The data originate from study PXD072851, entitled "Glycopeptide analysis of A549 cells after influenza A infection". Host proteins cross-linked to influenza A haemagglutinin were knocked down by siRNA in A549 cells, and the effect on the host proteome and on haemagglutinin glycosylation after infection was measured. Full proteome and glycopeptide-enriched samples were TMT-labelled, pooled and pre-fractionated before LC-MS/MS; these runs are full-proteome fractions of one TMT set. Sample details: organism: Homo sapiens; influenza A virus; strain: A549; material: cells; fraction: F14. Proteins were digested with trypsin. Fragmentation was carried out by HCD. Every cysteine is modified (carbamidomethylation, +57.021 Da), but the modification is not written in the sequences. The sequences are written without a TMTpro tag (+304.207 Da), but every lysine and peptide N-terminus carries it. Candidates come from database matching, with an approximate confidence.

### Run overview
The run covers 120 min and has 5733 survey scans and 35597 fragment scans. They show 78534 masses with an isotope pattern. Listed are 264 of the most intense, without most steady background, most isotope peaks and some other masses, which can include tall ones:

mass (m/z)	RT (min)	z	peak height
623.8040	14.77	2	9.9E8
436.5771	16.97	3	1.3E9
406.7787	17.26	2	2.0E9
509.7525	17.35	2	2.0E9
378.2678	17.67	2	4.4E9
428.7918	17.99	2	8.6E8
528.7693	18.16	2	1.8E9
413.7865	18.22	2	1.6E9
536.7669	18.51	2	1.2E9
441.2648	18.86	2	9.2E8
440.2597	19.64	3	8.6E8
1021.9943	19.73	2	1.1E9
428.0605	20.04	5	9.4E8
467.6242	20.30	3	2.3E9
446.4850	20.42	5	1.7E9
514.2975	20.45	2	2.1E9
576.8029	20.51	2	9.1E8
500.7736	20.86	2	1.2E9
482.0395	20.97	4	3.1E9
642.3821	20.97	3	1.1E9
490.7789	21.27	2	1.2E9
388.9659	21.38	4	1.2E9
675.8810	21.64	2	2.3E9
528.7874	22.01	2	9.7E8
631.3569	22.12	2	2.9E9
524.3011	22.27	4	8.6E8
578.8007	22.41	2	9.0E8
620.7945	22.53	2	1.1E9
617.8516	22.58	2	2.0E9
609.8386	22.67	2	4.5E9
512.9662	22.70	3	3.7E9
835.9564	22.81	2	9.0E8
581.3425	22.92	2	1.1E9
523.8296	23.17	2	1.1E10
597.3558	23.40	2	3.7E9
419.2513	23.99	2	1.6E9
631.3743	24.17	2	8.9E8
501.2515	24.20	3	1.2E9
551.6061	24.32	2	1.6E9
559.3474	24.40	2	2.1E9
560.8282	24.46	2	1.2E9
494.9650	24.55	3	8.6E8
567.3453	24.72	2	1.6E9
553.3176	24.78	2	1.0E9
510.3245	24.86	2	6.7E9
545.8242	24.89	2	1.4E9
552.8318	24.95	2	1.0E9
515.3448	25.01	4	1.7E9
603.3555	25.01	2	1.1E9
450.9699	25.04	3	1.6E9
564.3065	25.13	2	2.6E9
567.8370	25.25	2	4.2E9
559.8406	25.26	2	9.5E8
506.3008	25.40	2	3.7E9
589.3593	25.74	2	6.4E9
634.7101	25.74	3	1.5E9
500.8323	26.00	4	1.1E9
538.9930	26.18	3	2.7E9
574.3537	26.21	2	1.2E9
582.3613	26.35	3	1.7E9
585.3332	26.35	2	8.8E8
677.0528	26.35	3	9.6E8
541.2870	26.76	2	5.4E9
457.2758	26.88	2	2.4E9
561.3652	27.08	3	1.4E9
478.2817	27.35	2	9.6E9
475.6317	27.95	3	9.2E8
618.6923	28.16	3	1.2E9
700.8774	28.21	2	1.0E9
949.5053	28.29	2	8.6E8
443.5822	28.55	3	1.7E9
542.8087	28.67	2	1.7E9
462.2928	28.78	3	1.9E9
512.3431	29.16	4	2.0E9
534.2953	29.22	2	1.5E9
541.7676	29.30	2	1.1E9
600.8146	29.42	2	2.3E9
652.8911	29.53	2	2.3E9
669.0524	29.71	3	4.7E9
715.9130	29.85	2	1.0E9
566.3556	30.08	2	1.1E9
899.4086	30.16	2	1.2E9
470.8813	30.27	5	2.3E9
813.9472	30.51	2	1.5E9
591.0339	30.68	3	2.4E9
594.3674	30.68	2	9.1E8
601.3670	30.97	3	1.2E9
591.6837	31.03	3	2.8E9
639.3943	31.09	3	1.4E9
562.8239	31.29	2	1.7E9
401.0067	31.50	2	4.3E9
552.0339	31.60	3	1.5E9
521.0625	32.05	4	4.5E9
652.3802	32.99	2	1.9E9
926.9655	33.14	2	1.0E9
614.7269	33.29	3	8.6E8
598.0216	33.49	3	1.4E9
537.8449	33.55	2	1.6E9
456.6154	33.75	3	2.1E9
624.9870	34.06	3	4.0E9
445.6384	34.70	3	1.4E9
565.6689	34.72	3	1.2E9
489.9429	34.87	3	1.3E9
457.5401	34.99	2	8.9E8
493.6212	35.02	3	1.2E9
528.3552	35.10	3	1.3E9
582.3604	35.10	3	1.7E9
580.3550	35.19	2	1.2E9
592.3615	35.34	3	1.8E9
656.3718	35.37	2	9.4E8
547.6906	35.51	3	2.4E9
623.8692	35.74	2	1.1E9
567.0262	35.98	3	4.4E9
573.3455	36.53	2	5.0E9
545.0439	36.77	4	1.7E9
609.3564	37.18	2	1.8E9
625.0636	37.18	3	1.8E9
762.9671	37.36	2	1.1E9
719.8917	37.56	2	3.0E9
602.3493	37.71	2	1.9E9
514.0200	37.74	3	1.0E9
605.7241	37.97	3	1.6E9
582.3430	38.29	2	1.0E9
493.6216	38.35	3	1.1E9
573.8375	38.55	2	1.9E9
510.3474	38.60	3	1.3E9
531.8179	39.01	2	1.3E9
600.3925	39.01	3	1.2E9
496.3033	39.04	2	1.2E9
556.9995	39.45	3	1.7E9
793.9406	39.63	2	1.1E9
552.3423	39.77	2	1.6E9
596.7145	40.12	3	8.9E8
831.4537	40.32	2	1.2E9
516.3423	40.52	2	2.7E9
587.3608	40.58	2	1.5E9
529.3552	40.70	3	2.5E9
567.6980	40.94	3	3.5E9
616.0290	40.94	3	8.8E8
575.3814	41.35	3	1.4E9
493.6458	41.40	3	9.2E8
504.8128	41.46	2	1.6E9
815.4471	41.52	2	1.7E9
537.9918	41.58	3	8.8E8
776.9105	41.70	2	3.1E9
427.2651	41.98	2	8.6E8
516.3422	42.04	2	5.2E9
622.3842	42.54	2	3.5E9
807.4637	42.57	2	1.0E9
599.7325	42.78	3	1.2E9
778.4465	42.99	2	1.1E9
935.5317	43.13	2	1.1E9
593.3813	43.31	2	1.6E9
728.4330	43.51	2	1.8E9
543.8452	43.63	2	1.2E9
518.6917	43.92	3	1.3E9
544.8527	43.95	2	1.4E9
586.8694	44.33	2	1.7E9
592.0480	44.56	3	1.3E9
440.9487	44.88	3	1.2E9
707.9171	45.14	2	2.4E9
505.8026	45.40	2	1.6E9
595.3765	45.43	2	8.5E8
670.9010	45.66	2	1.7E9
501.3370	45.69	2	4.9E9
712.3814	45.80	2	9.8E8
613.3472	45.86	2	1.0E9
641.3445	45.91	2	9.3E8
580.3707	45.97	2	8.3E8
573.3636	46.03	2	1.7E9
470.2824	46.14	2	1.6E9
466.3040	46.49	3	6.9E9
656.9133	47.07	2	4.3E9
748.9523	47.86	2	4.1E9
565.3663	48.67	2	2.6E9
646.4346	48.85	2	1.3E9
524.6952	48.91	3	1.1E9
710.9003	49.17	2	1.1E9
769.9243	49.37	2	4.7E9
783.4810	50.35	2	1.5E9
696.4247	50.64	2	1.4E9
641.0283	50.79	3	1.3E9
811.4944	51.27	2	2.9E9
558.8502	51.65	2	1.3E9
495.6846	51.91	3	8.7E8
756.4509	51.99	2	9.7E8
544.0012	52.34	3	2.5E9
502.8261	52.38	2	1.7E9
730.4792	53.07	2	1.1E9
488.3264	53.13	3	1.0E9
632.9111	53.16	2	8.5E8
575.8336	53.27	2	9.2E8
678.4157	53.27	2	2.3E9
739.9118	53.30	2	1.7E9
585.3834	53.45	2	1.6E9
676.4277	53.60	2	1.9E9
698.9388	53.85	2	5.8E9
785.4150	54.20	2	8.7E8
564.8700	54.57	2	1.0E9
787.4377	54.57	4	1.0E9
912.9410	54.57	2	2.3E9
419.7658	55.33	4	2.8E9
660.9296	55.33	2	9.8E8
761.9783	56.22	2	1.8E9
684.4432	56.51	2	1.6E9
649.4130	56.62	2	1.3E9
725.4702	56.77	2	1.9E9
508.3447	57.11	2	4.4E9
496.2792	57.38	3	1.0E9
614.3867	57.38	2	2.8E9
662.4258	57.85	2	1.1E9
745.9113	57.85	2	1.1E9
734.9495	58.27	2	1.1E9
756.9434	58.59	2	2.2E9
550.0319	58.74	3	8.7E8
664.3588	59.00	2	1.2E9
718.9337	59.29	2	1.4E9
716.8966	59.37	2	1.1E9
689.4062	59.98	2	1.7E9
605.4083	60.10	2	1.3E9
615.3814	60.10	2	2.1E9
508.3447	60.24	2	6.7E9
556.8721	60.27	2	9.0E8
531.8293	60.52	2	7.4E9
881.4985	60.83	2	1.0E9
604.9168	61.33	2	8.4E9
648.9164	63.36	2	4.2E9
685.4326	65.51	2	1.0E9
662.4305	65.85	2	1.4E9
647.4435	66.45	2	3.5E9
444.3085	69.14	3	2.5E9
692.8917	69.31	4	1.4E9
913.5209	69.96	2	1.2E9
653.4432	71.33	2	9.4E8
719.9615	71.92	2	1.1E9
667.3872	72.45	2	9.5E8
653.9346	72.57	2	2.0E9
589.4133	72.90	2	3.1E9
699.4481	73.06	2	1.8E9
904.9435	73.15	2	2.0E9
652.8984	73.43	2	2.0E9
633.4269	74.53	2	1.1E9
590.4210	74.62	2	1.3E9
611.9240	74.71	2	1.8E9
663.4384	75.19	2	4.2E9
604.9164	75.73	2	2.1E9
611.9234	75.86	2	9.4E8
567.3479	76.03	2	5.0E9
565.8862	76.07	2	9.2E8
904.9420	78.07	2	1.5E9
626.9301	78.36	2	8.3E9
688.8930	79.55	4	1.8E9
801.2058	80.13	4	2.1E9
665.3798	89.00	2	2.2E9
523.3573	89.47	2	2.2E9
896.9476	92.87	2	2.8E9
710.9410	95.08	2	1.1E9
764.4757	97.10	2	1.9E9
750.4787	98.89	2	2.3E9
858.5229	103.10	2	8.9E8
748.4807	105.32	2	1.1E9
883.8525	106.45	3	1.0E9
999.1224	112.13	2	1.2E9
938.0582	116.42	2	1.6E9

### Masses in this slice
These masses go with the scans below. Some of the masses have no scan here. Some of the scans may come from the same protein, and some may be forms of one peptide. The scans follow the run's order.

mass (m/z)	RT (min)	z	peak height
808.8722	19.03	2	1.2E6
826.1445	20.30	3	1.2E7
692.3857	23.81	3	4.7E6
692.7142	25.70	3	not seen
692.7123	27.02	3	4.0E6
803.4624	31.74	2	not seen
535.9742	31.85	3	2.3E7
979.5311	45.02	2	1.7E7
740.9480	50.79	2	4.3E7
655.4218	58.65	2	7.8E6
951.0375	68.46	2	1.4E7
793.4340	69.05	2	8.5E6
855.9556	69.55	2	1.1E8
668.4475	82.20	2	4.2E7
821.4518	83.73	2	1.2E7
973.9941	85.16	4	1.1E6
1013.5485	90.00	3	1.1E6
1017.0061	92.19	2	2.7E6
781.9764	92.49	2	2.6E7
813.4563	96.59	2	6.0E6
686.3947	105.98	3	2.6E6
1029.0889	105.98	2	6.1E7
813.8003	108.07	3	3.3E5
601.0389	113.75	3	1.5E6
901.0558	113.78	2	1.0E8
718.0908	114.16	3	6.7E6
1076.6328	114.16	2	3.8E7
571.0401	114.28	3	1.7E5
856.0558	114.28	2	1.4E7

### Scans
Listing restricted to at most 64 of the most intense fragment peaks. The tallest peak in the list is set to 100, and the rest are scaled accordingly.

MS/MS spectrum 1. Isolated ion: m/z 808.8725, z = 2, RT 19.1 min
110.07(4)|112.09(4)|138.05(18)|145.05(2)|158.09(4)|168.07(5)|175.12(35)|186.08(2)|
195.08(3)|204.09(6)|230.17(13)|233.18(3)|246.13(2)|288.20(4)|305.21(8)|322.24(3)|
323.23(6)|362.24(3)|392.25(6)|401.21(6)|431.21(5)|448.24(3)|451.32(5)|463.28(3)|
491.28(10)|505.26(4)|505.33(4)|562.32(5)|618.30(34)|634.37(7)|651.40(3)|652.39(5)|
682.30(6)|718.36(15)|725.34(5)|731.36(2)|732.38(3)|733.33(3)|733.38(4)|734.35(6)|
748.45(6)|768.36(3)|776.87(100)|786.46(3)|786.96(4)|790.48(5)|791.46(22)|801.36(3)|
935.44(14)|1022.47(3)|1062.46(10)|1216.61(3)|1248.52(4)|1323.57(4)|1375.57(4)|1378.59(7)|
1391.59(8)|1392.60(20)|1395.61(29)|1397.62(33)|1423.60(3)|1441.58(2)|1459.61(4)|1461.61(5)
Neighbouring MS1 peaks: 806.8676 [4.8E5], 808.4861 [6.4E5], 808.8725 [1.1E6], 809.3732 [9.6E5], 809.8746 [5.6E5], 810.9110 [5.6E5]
Ion assignments:
mz,ion
175.12,y1 +R
288.20,y2 +L
448.24,y3 +C
682.30,y5 +SM[Oxidation]
362.24,b1 +G
491.28,b2 +E
562.32,b3 +A
733.38,b5 +GN
935.44,b7 +SD
1022.47,b8 +S
158.09,y1-NH3
431.21,y3-NH3
618.30,y5-CH4SO
733.33,y6-CH4SO
1062.46,y10-CH4SO
463.28,a2
776.87,prec-CH4SO²⁺
112.09,imm. R-NH3
305.21,intact tag
Potential peptides:
- GEAGNSDSM[Oxidation]CLR, 0.99
From: Proliferation marker protein Ki-67 (MKI67, P46013)

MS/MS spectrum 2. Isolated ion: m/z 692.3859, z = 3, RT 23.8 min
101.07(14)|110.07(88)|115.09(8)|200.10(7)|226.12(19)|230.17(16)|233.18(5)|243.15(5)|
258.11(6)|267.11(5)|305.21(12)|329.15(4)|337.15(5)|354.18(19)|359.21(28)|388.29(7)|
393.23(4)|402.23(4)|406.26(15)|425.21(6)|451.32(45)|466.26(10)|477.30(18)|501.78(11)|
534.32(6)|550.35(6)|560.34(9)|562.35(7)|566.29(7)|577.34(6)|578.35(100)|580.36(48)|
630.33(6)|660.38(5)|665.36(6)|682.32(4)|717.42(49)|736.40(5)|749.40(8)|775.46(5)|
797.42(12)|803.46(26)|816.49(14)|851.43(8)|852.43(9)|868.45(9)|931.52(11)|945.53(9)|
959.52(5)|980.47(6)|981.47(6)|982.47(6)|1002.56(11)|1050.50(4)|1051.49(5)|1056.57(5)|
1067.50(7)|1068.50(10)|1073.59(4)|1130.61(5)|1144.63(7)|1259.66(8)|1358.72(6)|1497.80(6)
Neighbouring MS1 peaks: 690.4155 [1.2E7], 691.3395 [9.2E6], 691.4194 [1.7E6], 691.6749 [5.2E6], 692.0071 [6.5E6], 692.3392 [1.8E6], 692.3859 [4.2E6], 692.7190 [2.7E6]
Ion assignments:
mz,ion
451.32,y1 +K
580.36,y2 +E
717.42,y3 +H
359.21,y3²⁺
816.49,y4 +V
945.53,y5 +E
1073.59,y6 +Q
1144.63,y7 +A
1497.80,y10 +PQQ
749.40,y10²⁺
406.26,b1 +T
477.30,b2 +A
578.35,b3 +T
803.46,b5 +PQ
931.52,b6 +Q
1002.56,b7 +A
1130.61,b8 +Q
1259.66,b9 +E
1358.72,b10 +V
562.35,y2-H2O
1056.57,y6-NH3
560.34,b3-H2O
550.35,a3
775.46,a5
200.10,int(QA)
226.12,int(PQ)
258.11,int(QE)
267.11,int(HE)
329.15,int(AQE)
354.18,int(PQQ)
425.21,int(PQQA)
682.32,int(PQQAQE)
101.07,imm. Q
110.07,imm. H
305.21,intact tag
Potential peptides:
- TATPQQAQEVHEK, 0.99
From: Triosephosphate isomerase (TPI1, P60174)
Apparently also in the isolation window: TCVADESHAGCEK, charge 3, m/z 691.34; its peaks: b2 566.29, b3 665.36, b4 736.40, y4 797.42, b5 851.43, y5 868.45, b6 980.47, b7 1067.50

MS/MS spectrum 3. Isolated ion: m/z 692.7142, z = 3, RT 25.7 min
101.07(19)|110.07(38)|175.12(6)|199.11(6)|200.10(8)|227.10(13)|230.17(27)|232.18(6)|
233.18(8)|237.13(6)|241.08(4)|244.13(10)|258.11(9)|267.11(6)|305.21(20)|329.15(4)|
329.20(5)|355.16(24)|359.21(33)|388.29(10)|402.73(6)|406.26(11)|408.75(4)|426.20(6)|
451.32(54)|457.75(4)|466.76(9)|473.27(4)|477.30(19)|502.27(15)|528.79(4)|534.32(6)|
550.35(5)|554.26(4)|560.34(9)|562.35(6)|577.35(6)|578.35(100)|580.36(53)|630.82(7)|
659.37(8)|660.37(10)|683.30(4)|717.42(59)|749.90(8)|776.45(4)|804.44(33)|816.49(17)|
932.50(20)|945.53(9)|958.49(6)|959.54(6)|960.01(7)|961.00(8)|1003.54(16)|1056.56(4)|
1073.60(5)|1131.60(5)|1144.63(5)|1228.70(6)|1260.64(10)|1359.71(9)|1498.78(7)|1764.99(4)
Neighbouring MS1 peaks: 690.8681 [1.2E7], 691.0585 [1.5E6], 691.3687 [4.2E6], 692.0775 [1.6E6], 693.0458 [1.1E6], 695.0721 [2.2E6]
Against scan 2, the neutral mass is about 0.98 Da heavier. Shared peaks include that scan's y1, y2, y3, y3²⁺, y4, y5, y6 and y7. Moved by the same mass: scan 2's b5 to 804.44, b6 to 932.50, b7 to 1003.54, b8 to 1131.60, b9 to 1260.64.
Ion assignments:
mz,ion
451.32,y1 +K
580.36,y2 +E
717.42,y3 +H
359.21,y3²⁺
816.49,y4 +V
408.75,y4²⁺
945.53,y5 +E
473.27,y5²⁺
1073.60,y6 +Q
1144.63,y7 +A
1498.78,y10 +PQ[Deamidated]Q
749.90,y10²⁺
406.26,b1 +T
477.30,b2 +A
578.35,b3 +T
804.44,b5 +PQ[Deamidated]
932.50,b6 +Q
1003.54,b7 +A
1131.60,b8 +Q
1260.64,b9 +E
1359.71,b10 +V
562.35,y2-H2O
1056.56,y6-NH3
528.79,y6-NH3²⁺
560.34,b3-H2O
550.35,a3
776.45,a5
199.11,int(TP)
200.10,int(QA)
227.10,int(PQ[Deamidated])
237.13,int(VH)
258.11,int(Q[Deamidated]Q)
267.11,int(HE)
329.15,int(Q[Deamidated]QA)
355.16,int(PQ[Deamidated]Q)
426.20,int(PQ[Deamidated]QA)
554.26,int(PQ[Deamidated]QAQ)
683.30,int(PQ[Deamidated]QAQE)
101.07,imm. Q
110.07,imm. H
305.21,intact tag
Potential peptides:
- TATPQ[Deamidated]QAQEVHEK, 0.95
From: Triosephosphate isomerase (TPI1, P60174)

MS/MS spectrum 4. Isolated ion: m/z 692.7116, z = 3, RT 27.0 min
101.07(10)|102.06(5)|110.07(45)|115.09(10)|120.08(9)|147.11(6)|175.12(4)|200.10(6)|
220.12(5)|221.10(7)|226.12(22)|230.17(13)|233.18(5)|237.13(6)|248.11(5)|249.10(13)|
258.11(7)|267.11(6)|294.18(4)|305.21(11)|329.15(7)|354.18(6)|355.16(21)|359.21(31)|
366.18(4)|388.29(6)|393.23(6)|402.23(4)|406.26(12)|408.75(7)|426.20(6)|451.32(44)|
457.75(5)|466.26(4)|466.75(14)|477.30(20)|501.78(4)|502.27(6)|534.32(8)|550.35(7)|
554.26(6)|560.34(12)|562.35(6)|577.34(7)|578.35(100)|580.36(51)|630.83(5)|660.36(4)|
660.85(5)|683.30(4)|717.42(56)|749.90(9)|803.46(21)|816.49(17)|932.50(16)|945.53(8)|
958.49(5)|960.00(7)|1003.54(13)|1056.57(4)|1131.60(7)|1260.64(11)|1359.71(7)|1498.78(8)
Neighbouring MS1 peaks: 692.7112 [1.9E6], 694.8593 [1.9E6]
Same precursor as scan 3. A modification may sit on another residue here, which would move the fragments between the two sites. Recurring here: scan 3's y2, y3, y3²⁺, y4, y4²⁺, y5, y10 and y10²⁺.
Ion assignments:
mz,ion
451.32,y1 +K
580.36,y2 +E
717.42,y3 +H
359.21,y3²⁺
816.49,y4 +V
408.75,y4²⁺
945.53,y5 +E
1498.78,y10
749.90,y10²⁺
406.26,b1 +T
477.30,b2 +A
578.35,b3 +T
803.46,b5 +PQ
932.50,b6 +Q[Deamidated]
1003.54,b7 +A
1131.60,b8 +Q
1260.64,b9 +E
1359.71,b10 +V
562.35,y2-H2O
1056.57,y6-NH3
560.34,b3-H2O
550.35,a3
200.10,int(AQ)
226.12,int(PQ)
237.13,int(VH)
249.10,int(HE-H2O)
258.11,int(QQ[Deamidated])
267.11,int(HE)
329.15,int(QQ[Deamidated]A)
355.16,int(PQQ[Deamidated])
366.18,int(EVH)
426.20,int(PQQ[Deamidated]A)
554.26,int(PQQ[Deamidated]AQ)
683.30,int(PQQ[Deamidated]AQE)
101.07,imm. Q
102.06,imm. E
110.07,imm. H
305.21,intact tag
Potential peptides:
- TATPQQ[Deamidated]AQEVHEK, 0.99
From: Triosephosphate isomerase (TPI1, P60174)

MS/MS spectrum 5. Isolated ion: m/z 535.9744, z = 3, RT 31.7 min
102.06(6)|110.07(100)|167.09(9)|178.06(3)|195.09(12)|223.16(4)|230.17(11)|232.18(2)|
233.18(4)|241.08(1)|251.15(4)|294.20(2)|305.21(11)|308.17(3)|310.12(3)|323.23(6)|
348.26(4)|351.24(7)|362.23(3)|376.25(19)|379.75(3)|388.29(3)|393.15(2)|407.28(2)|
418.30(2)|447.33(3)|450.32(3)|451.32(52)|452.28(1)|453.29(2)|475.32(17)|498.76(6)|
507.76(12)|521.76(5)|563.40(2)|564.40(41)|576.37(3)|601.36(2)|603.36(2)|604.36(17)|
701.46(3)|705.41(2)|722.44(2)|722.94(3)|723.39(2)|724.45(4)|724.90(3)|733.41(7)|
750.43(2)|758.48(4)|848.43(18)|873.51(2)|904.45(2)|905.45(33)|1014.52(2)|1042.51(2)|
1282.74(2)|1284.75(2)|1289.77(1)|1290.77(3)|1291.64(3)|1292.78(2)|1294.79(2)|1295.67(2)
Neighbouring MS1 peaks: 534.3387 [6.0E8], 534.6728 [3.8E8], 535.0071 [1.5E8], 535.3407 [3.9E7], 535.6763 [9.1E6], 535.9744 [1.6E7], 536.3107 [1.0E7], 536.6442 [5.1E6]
Ion assignments:
mz,ion
451.32,y1 +K
564.40,y2 +L
701.46,y3 +H
351.24,y3²⁺
758.48,y4 +G
379.75,y4²⁺
873.51,y5 +D
376.25,b1 +A
475.32,b2 +V
604.36,b3 +E
733.41,b4 +E
848.43,b5 +D
905.45,b6 +G
1042.51,b7 +H
521.76,b7²⁺
348.26,a1
447.33,a2
576.37,a3
705.41,a4
1014.52,a7
167.09,int(GH-CO)
195.09,int(GH)
223.16,int(HL-CO)
251.15,int(HL)
308.17,int(GHL)
310.12,int(DGH)
102.06,imm. E
110.07,imm. H
305.21,intact tag
Potential peptides:
- AVEEDGHLK, 0.99
From: Ubiquitin carboxyl-terminal hydrolase 36 (USP36, Q9P275)

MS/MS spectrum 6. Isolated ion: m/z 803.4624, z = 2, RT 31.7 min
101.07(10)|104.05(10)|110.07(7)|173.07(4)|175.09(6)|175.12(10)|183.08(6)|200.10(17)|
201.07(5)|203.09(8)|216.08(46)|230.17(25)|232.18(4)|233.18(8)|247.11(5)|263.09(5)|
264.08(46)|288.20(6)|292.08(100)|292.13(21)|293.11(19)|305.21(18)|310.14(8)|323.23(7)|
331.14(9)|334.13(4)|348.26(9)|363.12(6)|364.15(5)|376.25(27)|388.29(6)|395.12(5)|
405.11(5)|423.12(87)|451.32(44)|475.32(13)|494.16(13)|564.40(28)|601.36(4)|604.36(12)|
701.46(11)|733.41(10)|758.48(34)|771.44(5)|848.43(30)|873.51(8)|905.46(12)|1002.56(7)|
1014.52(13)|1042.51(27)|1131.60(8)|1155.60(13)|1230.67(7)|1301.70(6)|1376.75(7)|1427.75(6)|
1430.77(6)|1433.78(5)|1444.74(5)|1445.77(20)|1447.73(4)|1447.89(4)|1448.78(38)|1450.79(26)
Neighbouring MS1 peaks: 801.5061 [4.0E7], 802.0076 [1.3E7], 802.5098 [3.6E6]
The same neutral mass as scan 5, at another charge and at about the same time. Recurring here: scan 5's b5, b6, b7, y1, y2, y3, y4 and y5.
Ion assignments:
mz,ion
451.32,y1 +K
564.40,y2 +L
701.46,y3 +H
758.48,y4 +G
873.51,y5 +D
1002.56,y6 +E
1131.60,y7 +E
1230.67,y8 +V
376.25,b1 +A
475.32,b2 +V
604.36,b3 +E
733.41,b4 +E
848.43,b5 +D
905.46,b6 +G
1042.51,b7 +H
1155.60,b8 +L
348.26,a1
1014.52,a7
110.07,imm. H
305.21,intact tag
Potential peptides:
- AVEEDGHLK, 0.99
From: Ubiquitin carboxyl-terminal hydrolase 36 (USP36, Q9P275)

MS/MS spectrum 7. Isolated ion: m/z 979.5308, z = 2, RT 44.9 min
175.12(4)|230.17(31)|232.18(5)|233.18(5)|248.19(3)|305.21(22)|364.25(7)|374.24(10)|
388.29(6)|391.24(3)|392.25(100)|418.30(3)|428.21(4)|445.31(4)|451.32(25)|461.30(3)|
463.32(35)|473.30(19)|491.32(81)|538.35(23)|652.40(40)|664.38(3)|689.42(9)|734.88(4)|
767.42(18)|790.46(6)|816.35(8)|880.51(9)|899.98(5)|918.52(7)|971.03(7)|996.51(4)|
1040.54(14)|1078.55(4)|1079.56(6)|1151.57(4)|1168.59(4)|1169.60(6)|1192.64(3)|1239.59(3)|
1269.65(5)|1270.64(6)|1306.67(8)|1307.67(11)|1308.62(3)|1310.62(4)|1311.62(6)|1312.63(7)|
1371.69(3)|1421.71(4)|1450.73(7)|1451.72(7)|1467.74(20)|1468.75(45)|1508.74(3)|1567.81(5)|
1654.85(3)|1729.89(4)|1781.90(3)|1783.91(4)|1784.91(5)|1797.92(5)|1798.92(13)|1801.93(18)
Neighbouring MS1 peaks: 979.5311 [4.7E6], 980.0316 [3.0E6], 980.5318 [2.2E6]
Ion assignments:
mz,ion
451.32,y1 +K
538.35,y2 +S
652.40,y3 +N
767.42,y4 +D
880.51,y5 +L
1040.54,y6 +C
1168.59,y7 +Q
1269.65,y8 +T
1467.74,y10 +PT
392.25,b1 +S
491.32,b2 +V
689.42,b4 +PT
790.46,b5 +T
918.52,b6 +Q
1078.55,b7 +C
1306.67,b9 +LD
1151.57,y7-NH3
1450.73,y10-NH3
473.30,b2-H2O
364.25,a1
463.32,a2
428.21,int(PTTQ)
305.21,intact tag
1169.60,y7 13C
1270.64,y8 13C
1307.67,b9 13C
1451.72,y10-NH3 13C
Potential peptides:
- SVPTTQCLDNSK, 0.99
From: Proliferation marker protein Ki-67 (MKI67, P46013)

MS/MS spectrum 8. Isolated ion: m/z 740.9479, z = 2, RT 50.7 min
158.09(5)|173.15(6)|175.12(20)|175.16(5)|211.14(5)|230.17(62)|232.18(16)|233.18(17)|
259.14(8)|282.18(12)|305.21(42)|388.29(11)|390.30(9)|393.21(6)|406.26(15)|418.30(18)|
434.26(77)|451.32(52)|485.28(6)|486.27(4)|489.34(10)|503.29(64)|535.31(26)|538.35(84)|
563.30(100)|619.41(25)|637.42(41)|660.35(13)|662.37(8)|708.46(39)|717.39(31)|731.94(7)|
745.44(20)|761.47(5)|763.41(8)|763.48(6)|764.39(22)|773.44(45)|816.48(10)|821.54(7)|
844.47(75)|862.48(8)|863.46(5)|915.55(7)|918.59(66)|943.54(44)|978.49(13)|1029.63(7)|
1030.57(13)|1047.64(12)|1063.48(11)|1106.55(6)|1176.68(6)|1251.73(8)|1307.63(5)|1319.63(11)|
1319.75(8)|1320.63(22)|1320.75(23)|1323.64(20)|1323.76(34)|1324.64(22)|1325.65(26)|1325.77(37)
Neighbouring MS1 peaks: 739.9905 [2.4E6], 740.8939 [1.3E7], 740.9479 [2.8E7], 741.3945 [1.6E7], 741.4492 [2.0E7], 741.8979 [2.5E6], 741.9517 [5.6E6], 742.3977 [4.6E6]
Ion assignments:
mz,ion
451.32,y1 +K
538.35,y2 +S
637.42,y3 +V
708.46,y4 +A
821.54,y5 +L
918.59,y6 +P
1047.64,y7 +E
434.26,b1 +E
563.30,b2 +E
660.35,b3 +P
773.44,b4 +L
844.47,b5 +A
943.54,b6 +V
1030.57,b7 +S
619.41,y3-H2O
1029.63,y7-H2O
406.26,a1
535.31,a2
745.44,a4
816.48,a5
915.55,a6
731.94,prec-H2O²⁺
211.14,int(PL)
282.18,int(PLA)
305.21,intact tag
Potential peptides:
- EEPLAVSK, 0.99
From: Proliferation marker protein Ki-67 (MKI67, P46013)
Apparently also in the isolation window: LACDVDQVTR, charge 2, m/z 740.89; its peaks: y1 175.12, b2 489.34, y4 503.29, y6 717.39, b4 764.39, b5 863.46, b6 978.49, y9 1063.48, b7 1106.55

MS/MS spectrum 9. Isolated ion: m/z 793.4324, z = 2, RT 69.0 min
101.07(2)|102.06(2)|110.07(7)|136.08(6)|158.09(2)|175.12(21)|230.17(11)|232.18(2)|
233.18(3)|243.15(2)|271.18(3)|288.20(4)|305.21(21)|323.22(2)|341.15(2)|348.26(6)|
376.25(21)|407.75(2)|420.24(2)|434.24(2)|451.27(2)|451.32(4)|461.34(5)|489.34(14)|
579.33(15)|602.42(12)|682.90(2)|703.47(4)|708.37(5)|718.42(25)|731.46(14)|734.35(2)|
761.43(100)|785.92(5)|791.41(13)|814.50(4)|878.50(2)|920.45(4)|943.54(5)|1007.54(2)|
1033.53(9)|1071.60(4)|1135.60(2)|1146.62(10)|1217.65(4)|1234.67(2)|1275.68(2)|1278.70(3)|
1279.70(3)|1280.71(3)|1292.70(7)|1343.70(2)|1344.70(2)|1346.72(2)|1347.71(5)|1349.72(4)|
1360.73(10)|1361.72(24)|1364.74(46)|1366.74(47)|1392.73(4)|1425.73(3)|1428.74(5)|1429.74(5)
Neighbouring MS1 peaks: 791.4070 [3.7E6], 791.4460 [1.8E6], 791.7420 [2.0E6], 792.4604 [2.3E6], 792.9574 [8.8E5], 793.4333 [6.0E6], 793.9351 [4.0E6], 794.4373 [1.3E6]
Ion assignments:
mz,ion
175.12,y1 +R
288.20,y2 +I
451.27,y3 +Y
579.33,y4 +Q
708.37,y5 +E
376.25,b1 +A
489.34,b2 +I
602.42,b3 +L
731.46,b4 +E
878.50,b5 +M[Oxidation]
1007.54,b6 +E
1135.60,b7 +Q
158.09,y1-NH3
271.18,y2-NH3
434.24,y3-NH3
791.41,y6-CH4SO
920.45,y7-CH4SO
1033.53,y8-CH4SO
1146.62,y9-CH4SO
814.50,b5-CH4SO
943.54,b6-CH4SO
1071.60,b7-CH4SO
1234.67,b8-CH4SO
348.26,a1
461.34,a2
703.47,a4
761.43,prec-CH4SO²⁺
101.07,imm. Q
102.06,imm. E
136.08,imm. Y
305.21,intact tag
Potential peptides:
- AILEM[Oxidation]EQYIR, 0.99
From: Non-structural maintenance of chromosomes element 1 homolog (NSMCE1, Q8WV22)

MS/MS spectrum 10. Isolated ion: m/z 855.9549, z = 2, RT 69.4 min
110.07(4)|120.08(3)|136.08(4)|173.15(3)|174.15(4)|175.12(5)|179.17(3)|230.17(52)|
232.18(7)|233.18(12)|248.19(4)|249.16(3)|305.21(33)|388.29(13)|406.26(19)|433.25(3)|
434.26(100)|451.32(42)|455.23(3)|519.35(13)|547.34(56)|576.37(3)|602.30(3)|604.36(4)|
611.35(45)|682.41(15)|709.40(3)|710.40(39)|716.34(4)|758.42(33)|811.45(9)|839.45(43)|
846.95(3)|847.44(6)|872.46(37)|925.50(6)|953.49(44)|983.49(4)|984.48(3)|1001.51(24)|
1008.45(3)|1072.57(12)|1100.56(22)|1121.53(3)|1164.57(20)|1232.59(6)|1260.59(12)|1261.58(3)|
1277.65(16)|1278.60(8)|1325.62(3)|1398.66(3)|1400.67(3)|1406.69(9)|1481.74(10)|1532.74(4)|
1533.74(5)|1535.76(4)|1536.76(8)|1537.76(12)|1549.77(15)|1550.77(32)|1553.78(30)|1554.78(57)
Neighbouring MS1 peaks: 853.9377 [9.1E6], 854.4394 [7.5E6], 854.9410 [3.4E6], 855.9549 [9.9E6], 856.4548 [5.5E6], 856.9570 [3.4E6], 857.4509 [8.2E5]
Ion assignments:
mz,ion
451.32,y1 +K
611.35,y2 +C
758.42,y3 +F
872.46,y4 +N
1001.51,y5 +E
1164.57,y6 +Y
1277.65,y7 +L
434.26,b1 +E
547.34,b2 +L
710.40,b3 +Y
839.45,b4 +E
953.49,b5 +N
1100.56,b6 +F
1260.59,b7 +C
983.49,y5-H2O
984.48,y5-NH3
406.26,a1
519.35,a2
682.41,a3
811.45,a4
925.50,a5
1072.57,a6
1232.59,a7
846.95,prec-H2O²⁺
847.44,prec-NH3²⁺
120.08,imm. F
136.08,imm. Y
305.21,intact tag
Potential peptides:
- ELYENFCK, 0.99
From: Atlastin-3 (ATL3, Q6DD88)

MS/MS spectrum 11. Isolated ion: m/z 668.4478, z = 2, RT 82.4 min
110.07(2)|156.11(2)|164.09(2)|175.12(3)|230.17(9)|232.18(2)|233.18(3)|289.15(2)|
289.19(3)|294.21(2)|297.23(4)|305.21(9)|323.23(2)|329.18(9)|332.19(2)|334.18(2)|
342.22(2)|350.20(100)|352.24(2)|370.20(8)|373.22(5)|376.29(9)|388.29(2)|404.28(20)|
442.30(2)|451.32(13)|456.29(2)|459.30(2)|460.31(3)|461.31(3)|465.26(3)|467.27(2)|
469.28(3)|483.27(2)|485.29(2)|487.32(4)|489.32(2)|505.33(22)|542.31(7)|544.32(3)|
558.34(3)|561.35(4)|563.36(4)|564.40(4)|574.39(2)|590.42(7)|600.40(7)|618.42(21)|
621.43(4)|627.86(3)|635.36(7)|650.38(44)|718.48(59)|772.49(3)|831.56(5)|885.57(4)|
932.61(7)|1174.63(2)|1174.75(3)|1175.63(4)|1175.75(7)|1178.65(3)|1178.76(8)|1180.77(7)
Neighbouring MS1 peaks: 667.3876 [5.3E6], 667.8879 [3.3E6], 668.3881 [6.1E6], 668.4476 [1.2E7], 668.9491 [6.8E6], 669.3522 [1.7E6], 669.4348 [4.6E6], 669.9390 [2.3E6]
Ion assignments:
mz,ion
451.32,y1 +K
564.40,y2 +L
621.43,y3 +G
718.48,y4 +P
831.56,y5 +L
932.61,y6 +T
404.28,b1 +V
505.33,b2 +T
618.42,b3 +L
772.49,b5 +PG
885.57,b6 +L
487.32,b2-H2O
600.40,b3-H2O
376.29,a1
590.42,a3
305.21,intact tag
Potential peptides:
- VTLPGLK, 0.99
From: Structural maintenance of chromosomes flexible hinge domain-containing protein 1 (SMCHD1, A6NHR9)

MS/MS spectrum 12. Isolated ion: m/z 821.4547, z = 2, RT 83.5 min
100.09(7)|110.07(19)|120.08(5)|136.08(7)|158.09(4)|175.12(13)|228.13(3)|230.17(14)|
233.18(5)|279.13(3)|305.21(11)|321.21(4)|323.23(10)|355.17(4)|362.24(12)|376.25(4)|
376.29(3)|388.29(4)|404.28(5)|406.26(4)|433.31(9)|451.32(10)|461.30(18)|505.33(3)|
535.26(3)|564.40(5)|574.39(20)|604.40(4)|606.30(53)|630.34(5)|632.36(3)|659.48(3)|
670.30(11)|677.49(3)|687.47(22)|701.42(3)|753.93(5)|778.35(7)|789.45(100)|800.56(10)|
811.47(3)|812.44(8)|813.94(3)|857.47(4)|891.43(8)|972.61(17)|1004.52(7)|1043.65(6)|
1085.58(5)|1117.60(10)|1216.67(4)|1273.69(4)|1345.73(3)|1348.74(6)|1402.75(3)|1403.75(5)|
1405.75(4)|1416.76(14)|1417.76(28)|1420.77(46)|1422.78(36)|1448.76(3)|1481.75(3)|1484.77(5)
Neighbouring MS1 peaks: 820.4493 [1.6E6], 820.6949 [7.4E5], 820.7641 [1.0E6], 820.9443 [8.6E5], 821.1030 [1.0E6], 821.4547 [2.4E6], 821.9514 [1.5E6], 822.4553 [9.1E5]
Ion assignments:
mz,ion
175.12,y1 +R
670.30,y5
362.24,b1 +G
461.30,b2 +V
574.39,b3 +L
687.47,b4 +L
800.56,b5 +L
972.61,b7 +GD
1043.65,b8 +A
158.09,y1-NH3
535.26,y4-CH4SO
606.30,y5-CH4SO
778.35,y7-CH4SO
891.43,y8-CH4SO
1004.52,y9-CH4SO
1117.60,y10-CH4SO
1216.67,y11-CH4SO
433.31,a2
659.48,a4
789.45,prec-CH4SO²⁺
136.08,imm. Y
305.21,intact tag
Potential peptides:
- GVLLLGDAYNM[Oxidation]R, 0.99
From: Squalene monooxygenase (SQLE, Q14534)

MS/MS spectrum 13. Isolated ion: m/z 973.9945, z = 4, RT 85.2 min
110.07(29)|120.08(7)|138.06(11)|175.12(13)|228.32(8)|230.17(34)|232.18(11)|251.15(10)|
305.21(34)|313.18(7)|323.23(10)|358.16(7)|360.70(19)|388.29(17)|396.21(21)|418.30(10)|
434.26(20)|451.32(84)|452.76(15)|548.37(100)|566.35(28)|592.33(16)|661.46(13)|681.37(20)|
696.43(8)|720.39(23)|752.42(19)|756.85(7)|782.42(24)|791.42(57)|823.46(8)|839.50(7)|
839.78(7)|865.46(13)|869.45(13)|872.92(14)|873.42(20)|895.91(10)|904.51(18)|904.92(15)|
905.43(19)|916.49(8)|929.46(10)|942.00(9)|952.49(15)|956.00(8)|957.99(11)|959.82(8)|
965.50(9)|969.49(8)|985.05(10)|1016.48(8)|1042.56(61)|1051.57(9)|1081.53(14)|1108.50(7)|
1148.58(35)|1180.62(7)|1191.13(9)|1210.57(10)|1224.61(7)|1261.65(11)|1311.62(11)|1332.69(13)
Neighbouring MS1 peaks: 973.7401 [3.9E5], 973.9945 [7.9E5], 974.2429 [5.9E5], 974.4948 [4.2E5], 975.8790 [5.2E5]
Ion assignments:
mz,ion
451.32,y1 +K
566.35,y2 +D
681.37,y3 +D
782.42,y4 +T
929.46,y5 +M[Oxidation]
1016.48,y6 +S
756.85,y10²⁺
904.92,y14²⁺
434.26,b1 +E
592.33,b3 +SA
720.39,b4 +Q
791.42,b5 +A
904.51,b6 +I
1148.58,b8 +ED
1261.65,b9 +L
1332.69,b10 +A
985.05,b13²⁺ +GFK
1042.56,b14²⁺ +D
839.78,b19³⁺
916.49,b21³⁺ +TE
865.46,y5-CH4SO
952.49,y6-CH4SO
1081.53,y7-CH4SO
1210.57,y8-CH4SO
1311.62,y9-CH4SO
872.92,y14-CH4SO²⁺
895.91,y14-H2O²⁺
969.49,prec-NH3⁴⁺
358.16,int(IED)
752.42,int(GFKD)
110.07,imm. H
120.08,imm. F
305.21,intact tag
873.42,y14-CH4SO²⁺ 13C
905.43,y14²⁺ 13C
Potential peptides:
- ESAQAIEDLAGFKDPAAGHTEESM[Oxidation]TDDK at M+1, 0.99
From: Proliferation marker protein Ki-67 (MKI67, P46013)

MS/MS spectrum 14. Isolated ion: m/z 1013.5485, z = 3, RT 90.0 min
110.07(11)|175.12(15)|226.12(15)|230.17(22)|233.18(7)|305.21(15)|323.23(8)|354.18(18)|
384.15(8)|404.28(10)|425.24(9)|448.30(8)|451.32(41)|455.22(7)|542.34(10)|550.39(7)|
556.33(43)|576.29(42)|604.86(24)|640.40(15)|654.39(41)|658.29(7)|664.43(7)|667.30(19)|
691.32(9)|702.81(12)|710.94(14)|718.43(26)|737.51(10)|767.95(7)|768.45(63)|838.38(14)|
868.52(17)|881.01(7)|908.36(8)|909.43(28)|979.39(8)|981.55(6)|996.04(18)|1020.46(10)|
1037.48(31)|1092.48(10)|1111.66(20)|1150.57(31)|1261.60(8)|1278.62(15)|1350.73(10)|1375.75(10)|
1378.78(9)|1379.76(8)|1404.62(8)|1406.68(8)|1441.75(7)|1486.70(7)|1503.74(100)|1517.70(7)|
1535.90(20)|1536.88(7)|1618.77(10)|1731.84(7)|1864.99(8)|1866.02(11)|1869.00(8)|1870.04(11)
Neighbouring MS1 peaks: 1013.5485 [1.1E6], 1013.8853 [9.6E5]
Ion assignments:
mz,ion
175.12,y1 +R
576.29,y4 +QLC
691.32,y5 +D
838.38,y6 +F
909.43,y7 +A
1037.48,y8 +Q
1150.57,y9 +I
1278.62,y10 +Q
1406.68,y11 +Q
1503.74,y12 +P
1618.77,y13 +D
1731.84,y14 +L
737.51,b1 +K
448.30,b3²⁺ +GT
1111.66,b5 +SE
556.33,b5²⁺
604.86,b6²⁺ +P
654.39,b7²⁺ +V
710.94,b8²⁺ +L
1535.90,b9 +D
768.45,b9²⁺
881.01,b11²⁺ +PQ
1020.46,y8-NH3
1261.60,y10-NH3
1486.70,y12-NH3
226.12,int(PQ)
354.18,int(PQQ)
425.24,int(PVLD)
305.21,intact tag
Potential peptides:
- KGTSEPVLDPQQIQAFDQLCR, 0.99
From: Vacuolar protein sorting-associated protein 8 homolog (VPS8, Q8N3P4)

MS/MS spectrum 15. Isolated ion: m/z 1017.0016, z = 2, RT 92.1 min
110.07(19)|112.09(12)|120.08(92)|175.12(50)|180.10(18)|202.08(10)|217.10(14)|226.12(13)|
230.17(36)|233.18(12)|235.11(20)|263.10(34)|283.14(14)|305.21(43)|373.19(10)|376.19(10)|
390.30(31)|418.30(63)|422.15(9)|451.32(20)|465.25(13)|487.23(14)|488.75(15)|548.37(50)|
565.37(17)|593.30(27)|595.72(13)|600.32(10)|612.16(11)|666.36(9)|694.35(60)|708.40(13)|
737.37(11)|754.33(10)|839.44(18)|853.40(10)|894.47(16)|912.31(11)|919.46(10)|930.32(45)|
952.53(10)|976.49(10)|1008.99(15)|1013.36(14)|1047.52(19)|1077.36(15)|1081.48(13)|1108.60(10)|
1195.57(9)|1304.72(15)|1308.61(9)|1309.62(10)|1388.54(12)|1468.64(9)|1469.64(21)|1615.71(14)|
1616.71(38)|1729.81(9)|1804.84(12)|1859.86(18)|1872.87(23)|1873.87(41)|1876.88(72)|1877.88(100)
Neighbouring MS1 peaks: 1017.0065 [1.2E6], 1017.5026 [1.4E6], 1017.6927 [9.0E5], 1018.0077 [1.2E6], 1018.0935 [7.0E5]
Ion assignments:
mz,ion
175.12,y1 +R
754.33,y6
853.40,y7 +V
1081.48,y9 +NN
1308.61,y11 +NI
1468.64,y12 +C
1615.71,y13 +F
418.30,b1 +L
565.37,b2 +F
839.44,b4 +CN
952.53,b5 +I
390.30,a1
422.15,int(FCN)
112.09,imm. R-NH3
120.08,imm. F
305.21,intact tag
1309.62,y11 13C
Potential peptides:
- LFCNINNVCNFASR, 0.99
From: Collagen alpha-1(IV) chain (COL4A1, P02462)

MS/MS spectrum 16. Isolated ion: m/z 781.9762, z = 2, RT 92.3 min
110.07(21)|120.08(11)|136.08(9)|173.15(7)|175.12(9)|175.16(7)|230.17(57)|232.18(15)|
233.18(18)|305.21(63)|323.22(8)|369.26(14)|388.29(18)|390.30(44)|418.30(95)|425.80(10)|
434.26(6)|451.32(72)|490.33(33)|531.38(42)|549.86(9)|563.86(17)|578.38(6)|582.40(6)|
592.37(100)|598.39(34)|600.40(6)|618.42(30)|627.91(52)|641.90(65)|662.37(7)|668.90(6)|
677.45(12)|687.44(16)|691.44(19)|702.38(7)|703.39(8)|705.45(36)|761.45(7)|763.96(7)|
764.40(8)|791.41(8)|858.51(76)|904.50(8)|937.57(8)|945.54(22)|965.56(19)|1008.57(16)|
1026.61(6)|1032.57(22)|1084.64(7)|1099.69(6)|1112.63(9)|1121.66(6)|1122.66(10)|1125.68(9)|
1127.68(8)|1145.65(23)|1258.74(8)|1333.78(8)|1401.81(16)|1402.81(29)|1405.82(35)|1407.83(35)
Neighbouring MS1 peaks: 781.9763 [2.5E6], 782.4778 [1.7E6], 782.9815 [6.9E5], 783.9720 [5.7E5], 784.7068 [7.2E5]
Ion assignments:
mz,ion
451.32,y1 +K
598.39,y2 +F
945.54,y5 +AEF
1032.57,y6 +S
1145.65,y7 +L
418.30,b1 +I
531.38,b2 +L
618.42,b3 +S
965.56,b6 +AEF
1112.63,b7 +F
600.40,b3-H2O
390.30,a1
937.57,a6
1084.64,a7
120.08,imm. F
305.21,intact tag
Potential peptides:
- ILSAEFFK, 0.20
- ILASEFFK, 0.05

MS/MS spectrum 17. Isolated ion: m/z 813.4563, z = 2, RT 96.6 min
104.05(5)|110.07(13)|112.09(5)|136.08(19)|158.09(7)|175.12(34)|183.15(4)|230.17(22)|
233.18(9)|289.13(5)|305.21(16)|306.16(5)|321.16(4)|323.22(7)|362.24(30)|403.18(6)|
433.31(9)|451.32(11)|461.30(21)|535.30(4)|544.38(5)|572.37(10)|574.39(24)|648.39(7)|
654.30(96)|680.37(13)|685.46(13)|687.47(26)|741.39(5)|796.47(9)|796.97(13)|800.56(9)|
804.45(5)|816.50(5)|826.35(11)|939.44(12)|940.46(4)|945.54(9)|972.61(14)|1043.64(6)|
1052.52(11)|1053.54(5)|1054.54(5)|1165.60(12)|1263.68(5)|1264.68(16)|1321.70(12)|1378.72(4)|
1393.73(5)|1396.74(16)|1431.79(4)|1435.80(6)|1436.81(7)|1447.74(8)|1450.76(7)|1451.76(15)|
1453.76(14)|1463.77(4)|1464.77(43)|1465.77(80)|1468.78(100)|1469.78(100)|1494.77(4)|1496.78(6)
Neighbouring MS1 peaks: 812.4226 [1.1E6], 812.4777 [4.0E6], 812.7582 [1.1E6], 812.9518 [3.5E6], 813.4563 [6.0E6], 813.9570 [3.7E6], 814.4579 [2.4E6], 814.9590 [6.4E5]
Compared with scan 12, this peptide measures about 16.00 Da lighter. The peaks in common include that scan's b1, b2, b3, b4, b5, b7, b8 and y1. Shifted by that mass: scan 12's y5 to 654.30.
Ion assignments:
mz,ion
175.12,y1 +R
306.16,y2 +M
654.30,y5 +AYN
826.35,y7 +GD
939.44,y8 +L
1052.52,y9 +L
1165.60,y10 +L
1264.68,y11 +V
362.24,b1 +G
461.30,b2 +V
574.39,b3 +L
687.47,b4 +L
800.56,b5 +L
972.61,b7 +GD
1043.64,b8 +A
158.09,y1-NH3
289.13,y2-NH3
403.18,y3-NH3
433.31,a2
804.45,prec-H2O²⁺
104.05,imm. M
112.09,imm. R-NH3
136.08,imm. Y
305.21,intact tag
Potential peptides:
- GVLLLGDAYNMR, 0.99
From: Squalene monooxygenase (SQLE, Q14534)
Apparently also in the isolation window: GPILMELQTYR, charge 2, m/z 812.96; its peaks: b3 572.37, y5 680.37, b4 685.46, b5 816.50, y7 940.46, b6 945.54, y8 1053.54, y10 1263.68

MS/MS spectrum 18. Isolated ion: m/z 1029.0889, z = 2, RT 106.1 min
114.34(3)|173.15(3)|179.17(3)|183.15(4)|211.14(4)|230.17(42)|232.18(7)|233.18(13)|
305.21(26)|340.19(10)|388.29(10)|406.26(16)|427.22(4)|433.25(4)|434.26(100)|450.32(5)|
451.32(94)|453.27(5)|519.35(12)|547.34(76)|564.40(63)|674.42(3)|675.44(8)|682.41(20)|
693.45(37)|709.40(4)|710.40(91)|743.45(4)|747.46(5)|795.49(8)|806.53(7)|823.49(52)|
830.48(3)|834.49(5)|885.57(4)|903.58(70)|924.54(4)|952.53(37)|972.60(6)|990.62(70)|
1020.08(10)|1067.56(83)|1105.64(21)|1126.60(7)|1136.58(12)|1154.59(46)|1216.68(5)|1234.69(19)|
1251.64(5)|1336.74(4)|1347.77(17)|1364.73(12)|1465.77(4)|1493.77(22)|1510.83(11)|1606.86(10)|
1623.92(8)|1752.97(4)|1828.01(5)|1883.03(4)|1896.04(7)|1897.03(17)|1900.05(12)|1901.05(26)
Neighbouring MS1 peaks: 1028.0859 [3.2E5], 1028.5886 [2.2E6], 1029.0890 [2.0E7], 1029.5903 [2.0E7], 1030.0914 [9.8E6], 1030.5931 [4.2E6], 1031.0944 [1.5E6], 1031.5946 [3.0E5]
Ion assignments:
mz,ion
451.32,y1 +K
564.40,y2 +L
693.45,y3 +E
806.53,y4 +L
903.58,y5 +P
990.62,y6 +S
1105.64,y7 +D
1234.69,y8 +E
1347.77,y9 +L
1510.83,y10 +Y
1623.92,y11 +L
434.26,b1 +E
547.34,b2 +L
710.40,b3 +Y
823.49,b4 +L
952.53,b5 +E
1067.56,b6 +D
1154.59,b7 +S
1251.64,b8 +P
1364.73,b9 +L
1493.77,b10 +E
1606.86,b11 +L
675.44,y3-H2O
885.57,y5-H2O
972.60,y6-H2O
1216.68,y8-H2O
1136.58,b7-H2O
406.26,a1
519.35,a2
682.41,a3
795.49,a4
924.54,a5
1126.60,a7
1336.74,a9
1465.77,a10
1020.08,prec-H2O²⁺
183.15,int(PL-CO)
211.14,int(PL)
340.19,int(PLE)
427.22,int(SPLE)
453.27,int(PLEL)
305.21,intact tag
Potential peptides:
- ELYLEDSPLELK, 0.99
From: Nuclear pore membrane glycoprotein 210 (NUP210, Q8TEM1)

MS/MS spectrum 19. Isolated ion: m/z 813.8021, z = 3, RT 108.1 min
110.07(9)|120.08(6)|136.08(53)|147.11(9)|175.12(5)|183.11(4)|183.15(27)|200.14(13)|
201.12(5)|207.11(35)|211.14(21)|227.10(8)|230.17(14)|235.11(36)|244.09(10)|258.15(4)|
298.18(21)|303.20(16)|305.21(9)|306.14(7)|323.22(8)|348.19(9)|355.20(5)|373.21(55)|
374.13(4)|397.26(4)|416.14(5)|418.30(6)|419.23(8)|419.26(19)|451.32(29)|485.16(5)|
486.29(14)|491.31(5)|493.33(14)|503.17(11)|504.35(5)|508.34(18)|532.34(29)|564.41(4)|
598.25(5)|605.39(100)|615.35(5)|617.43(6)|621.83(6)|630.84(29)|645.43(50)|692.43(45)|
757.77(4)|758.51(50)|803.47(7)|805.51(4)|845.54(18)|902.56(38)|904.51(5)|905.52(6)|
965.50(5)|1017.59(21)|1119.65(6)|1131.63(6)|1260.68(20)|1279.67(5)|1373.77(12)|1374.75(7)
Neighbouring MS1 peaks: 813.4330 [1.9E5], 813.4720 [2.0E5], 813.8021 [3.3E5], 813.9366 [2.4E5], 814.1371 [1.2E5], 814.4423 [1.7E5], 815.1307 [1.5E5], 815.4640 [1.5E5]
Ion assignments:
mz,ion
451.32,y1 +K
508.34,y2 +G
605.39,y3 +P
303.20,y3²⁺
692.43,y4 +S
805.51,y5 +L
419.26,b1 +N
532.34,b2 +L
645.43,b3 +L
758.51,b4 +L
845.54,b5 +S
902.56,b6 +G
1017.59,b7 +D
1131.63,b8 +N
1260.68,b9 +E
1373.77,b10 +L
504.35,a2
617.43,a3
183.11,int(LS-H2O)
183.15,int(PL-CO)
201.12,int(LS)
211.14,int(PL)
244.09,int(NE)
258.15,int(LSG)
298.18,int(PLS)
355.20,int(LSPG)
374.13,int(SGDN)
416.14,int(GDNE)
136.08,imm. Y
305.21,intact tag
Potential peptides:
- NLLLSGDNELYPLSPGK at M+1, 0.99
From: Oxysterol-binding protein-related protein 5 (OSBPL5, Q9H0X9)

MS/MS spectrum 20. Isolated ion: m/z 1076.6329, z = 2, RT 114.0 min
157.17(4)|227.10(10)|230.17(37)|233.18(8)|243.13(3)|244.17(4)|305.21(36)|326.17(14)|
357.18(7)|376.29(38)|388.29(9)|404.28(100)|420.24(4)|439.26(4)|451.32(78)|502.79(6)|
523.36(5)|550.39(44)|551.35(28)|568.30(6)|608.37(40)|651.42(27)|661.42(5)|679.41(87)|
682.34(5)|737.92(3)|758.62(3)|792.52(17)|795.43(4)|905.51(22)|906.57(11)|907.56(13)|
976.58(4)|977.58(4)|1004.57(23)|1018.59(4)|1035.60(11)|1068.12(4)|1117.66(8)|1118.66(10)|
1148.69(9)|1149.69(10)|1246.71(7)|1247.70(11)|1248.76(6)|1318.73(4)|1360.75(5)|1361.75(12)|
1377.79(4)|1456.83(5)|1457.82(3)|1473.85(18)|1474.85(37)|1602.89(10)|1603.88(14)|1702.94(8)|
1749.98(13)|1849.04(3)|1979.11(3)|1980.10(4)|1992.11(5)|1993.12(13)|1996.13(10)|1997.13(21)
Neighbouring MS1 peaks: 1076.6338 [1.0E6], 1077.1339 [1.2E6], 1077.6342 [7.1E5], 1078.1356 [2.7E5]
Ion assignments:
mz,ion
451.32,y1 +K
550.39,y2 +V
792.52,y4 +LE
906.57,y5 +N
1035.60,y6 +E
1148.69,y7 +L
404.28,b1 +V
551.35,b2 +F
608.37,b3 +G
679.41,b4 +A
905.51,b6 +PE
1004.57,b7 +V
1117.66,b8 +L
1246.71,b9 +E
1360.75,b10 +N
661.42,y3-H2O
1018.59,y6-NH3
1456.83,y10-NH3
376.29,a1
523.36,a2
651.42,a4
976.58,a7
1068.12,prec-NH3²⁺
227.10,int(PE)
243.13,int(LE)
326.17,int(PEV)
357.18,int(LEN)
439.26,int(PEVL)
568.30,int(PEVLE)
682.34,int(PEVLEN)
305.21,intact tag
977.58,a7 13C
1118.66,b8 13C
1149.69,y7 13C
Potential peptides:
- VFGAPEVLENLEVK, 0.99
From: Nuclear pore membrane glycoprotein 210 (NUP210, Q8TEM1)

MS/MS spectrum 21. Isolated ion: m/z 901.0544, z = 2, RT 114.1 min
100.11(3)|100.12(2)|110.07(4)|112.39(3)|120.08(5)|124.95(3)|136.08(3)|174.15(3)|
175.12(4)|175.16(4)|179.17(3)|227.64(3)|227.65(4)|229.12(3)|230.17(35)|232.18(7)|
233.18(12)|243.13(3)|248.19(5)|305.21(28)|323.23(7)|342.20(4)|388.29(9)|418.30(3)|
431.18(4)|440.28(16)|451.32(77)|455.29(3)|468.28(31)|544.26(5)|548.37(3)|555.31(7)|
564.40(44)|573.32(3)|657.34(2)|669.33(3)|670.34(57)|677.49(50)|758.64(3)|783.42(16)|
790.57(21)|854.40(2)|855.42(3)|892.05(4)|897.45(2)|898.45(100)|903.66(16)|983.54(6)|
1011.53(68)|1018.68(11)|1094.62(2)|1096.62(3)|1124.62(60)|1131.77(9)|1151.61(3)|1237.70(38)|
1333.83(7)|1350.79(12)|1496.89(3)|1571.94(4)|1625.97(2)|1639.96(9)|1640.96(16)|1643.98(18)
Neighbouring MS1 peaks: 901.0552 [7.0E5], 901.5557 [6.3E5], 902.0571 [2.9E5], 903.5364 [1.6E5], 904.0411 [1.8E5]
Ion assignments:
mz,ion
451.32,y1 +K
564.40,y2 +L
677.49,y3 +L
790.57,y4 +I
903.66,y5 +I
1018.68,y6 +D
1131.77,y7 +I
1333.83,y9 +SD
468.28,b1 +Y
555.31,b2 +S
670.34,b3 +D
783.42,b4 +I
898.45,b5 +D
1011.53,b6 +I
1124.62,b7 +I
1237.70,b8 +L
1350.79,b9 +L
440.28,a1
983.54,a6
1096.62,a7
892.05,prec-H2O²⁺
229.12,int(DI)
342.20,int(IDI)
431.18,int(SDID)
455.29,int(IDII)
136.08,imm. Y
305.21,intact tag
Potential peptides:
- YSDIDIILLK, 0.99
From: Transportin-1 (TNPO1, Q92973)

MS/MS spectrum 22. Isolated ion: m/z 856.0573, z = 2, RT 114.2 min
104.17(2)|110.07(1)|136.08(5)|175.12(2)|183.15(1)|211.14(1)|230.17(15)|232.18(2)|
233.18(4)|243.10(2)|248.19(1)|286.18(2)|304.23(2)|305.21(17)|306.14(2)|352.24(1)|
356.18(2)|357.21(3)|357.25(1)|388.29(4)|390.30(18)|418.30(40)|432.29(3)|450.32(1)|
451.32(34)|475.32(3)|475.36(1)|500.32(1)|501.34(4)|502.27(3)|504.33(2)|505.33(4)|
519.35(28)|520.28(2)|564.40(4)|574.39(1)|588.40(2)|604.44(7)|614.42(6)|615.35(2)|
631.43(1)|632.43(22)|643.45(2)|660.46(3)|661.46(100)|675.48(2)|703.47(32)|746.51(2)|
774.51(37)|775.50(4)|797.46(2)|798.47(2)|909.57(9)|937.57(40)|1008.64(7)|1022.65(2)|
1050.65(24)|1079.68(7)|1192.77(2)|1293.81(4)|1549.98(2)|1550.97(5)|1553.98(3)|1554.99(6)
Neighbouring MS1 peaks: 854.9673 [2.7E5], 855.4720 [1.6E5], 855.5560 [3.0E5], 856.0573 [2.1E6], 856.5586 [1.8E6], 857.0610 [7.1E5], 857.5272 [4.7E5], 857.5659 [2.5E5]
Ion assignments:
mz,ion
451.32,y1 +K
564.40,y2 +L
661.46,y3 +P
1008.64,y6 +AYL
1079.68,y7 +A
1192.77,y8 +I
1293.81,y9 +T
418.30,b1 +I
519.35,b2 +T
632.43,b3 +I
703.47,b4 +A
774.51,b5 +A
937.57,b6 +Y
1050.65,b7 +L
643.45,y3-H2O
501.34,b2-H2O
614.42,b3-H2O
390.30,a1
604.44,a3
675.48,a4
746.51,a5
909.57,a6
1022.65,a7
183.15,int(LP-CO)
211.14,int(LP)
286.18,int(TIA)
306.14,int(AAY)
357.21,int(TIAA)
136.08,imm. Y
305.21,intact tag
Potential peptides:
- ITIAAYLPLK, 0.99
From: Nuclear pore membrane glycoprotein 210 (NUP210, Q8TEM1)

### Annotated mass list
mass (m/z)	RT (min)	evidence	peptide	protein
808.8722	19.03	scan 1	GEAGNSDSM[Oxidation]CLR	MKI67
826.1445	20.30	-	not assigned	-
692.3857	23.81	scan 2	TATPQQAQEVHEK	TPI1
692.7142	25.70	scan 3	TATPQ[Deamidated]QAQEVHEK	TPI1
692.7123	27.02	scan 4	TATPQQ[Deamidated]AQEVHEK	TPI1
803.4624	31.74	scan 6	AVEEDGHLK	USP36
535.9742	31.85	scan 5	AVEEDGHLK	USP36
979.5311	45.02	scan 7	SVPTTQCLDNSK	MKI67
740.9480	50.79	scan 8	EEPLAVSK	MKI67
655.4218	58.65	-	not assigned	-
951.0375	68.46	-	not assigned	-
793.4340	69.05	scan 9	AILEM[Oxidation]EQYIR	NSMCE1
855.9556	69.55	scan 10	ELYENFCK	ATL3
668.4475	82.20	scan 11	VTLPGLK	SMCHD1
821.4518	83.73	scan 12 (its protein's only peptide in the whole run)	GVLLLGDAYNM[Oxidation]R	SQLE (rests on one peptide)
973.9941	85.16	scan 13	ESAQAIEDLAGFKDPAAGHTEESM[Oxidation]TDDK at M+1	MKI67
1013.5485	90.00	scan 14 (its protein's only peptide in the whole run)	KGTSEPVLDPQQIQAFDQLCR	VPS8 (rests on one peptide)
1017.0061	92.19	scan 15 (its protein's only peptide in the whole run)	LFCNINNVCNFASR	COL4A1 (rests on one peptide)
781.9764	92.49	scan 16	ILSAEFFK (only a guess)	-
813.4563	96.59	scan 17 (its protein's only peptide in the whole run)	GVLLLGDAYNMR	SQLE (rests on one peptide)
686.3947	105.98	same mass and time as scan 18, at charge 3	ELYLEDSPLELK	NUP210
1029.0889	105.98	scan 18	ELYLEDSPLELK	NUP210
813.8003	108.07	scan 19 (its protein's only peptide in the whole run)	NLLLSGDNELYPLSPGK at M+1	OSBPL5 (rests on one peptide)
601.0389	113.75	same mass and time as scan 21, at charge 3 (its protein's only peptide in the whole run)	YSDIDIILLK	TNPO1 (rests on one peptide)
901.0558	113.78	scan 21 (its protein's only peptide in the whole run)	YSDIDIILLK	TNPO1 (rests on one peptide)
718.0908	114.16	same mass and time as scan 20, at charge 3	VFGAPEVLENLEVK	NUP210
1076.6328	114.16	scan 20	VFGAPEVLENLEVK	NUP210
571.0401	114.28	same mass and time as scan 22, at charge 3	ITIAAYLPLK	NUP210
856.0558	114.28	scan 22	ITIAAYLPLK	NUP210

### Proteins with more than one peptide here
- Scans 1, 7, 8 and 13: 4 peptides of Proliferation marker protein Ki-67 (MKI67, P46013). These scans cover residues 220-231, 2493-2500, 2792-2819 and 3190-3201 of its 3256 residues.
- Scans 18, 20 and 22: 3 peptides of Nuclear pore membrane glycoprotein 210 (NUP210, Q8TEM1). These scans cover residues 127-138, 635-644 and 1711-1724 of its 1887 residues.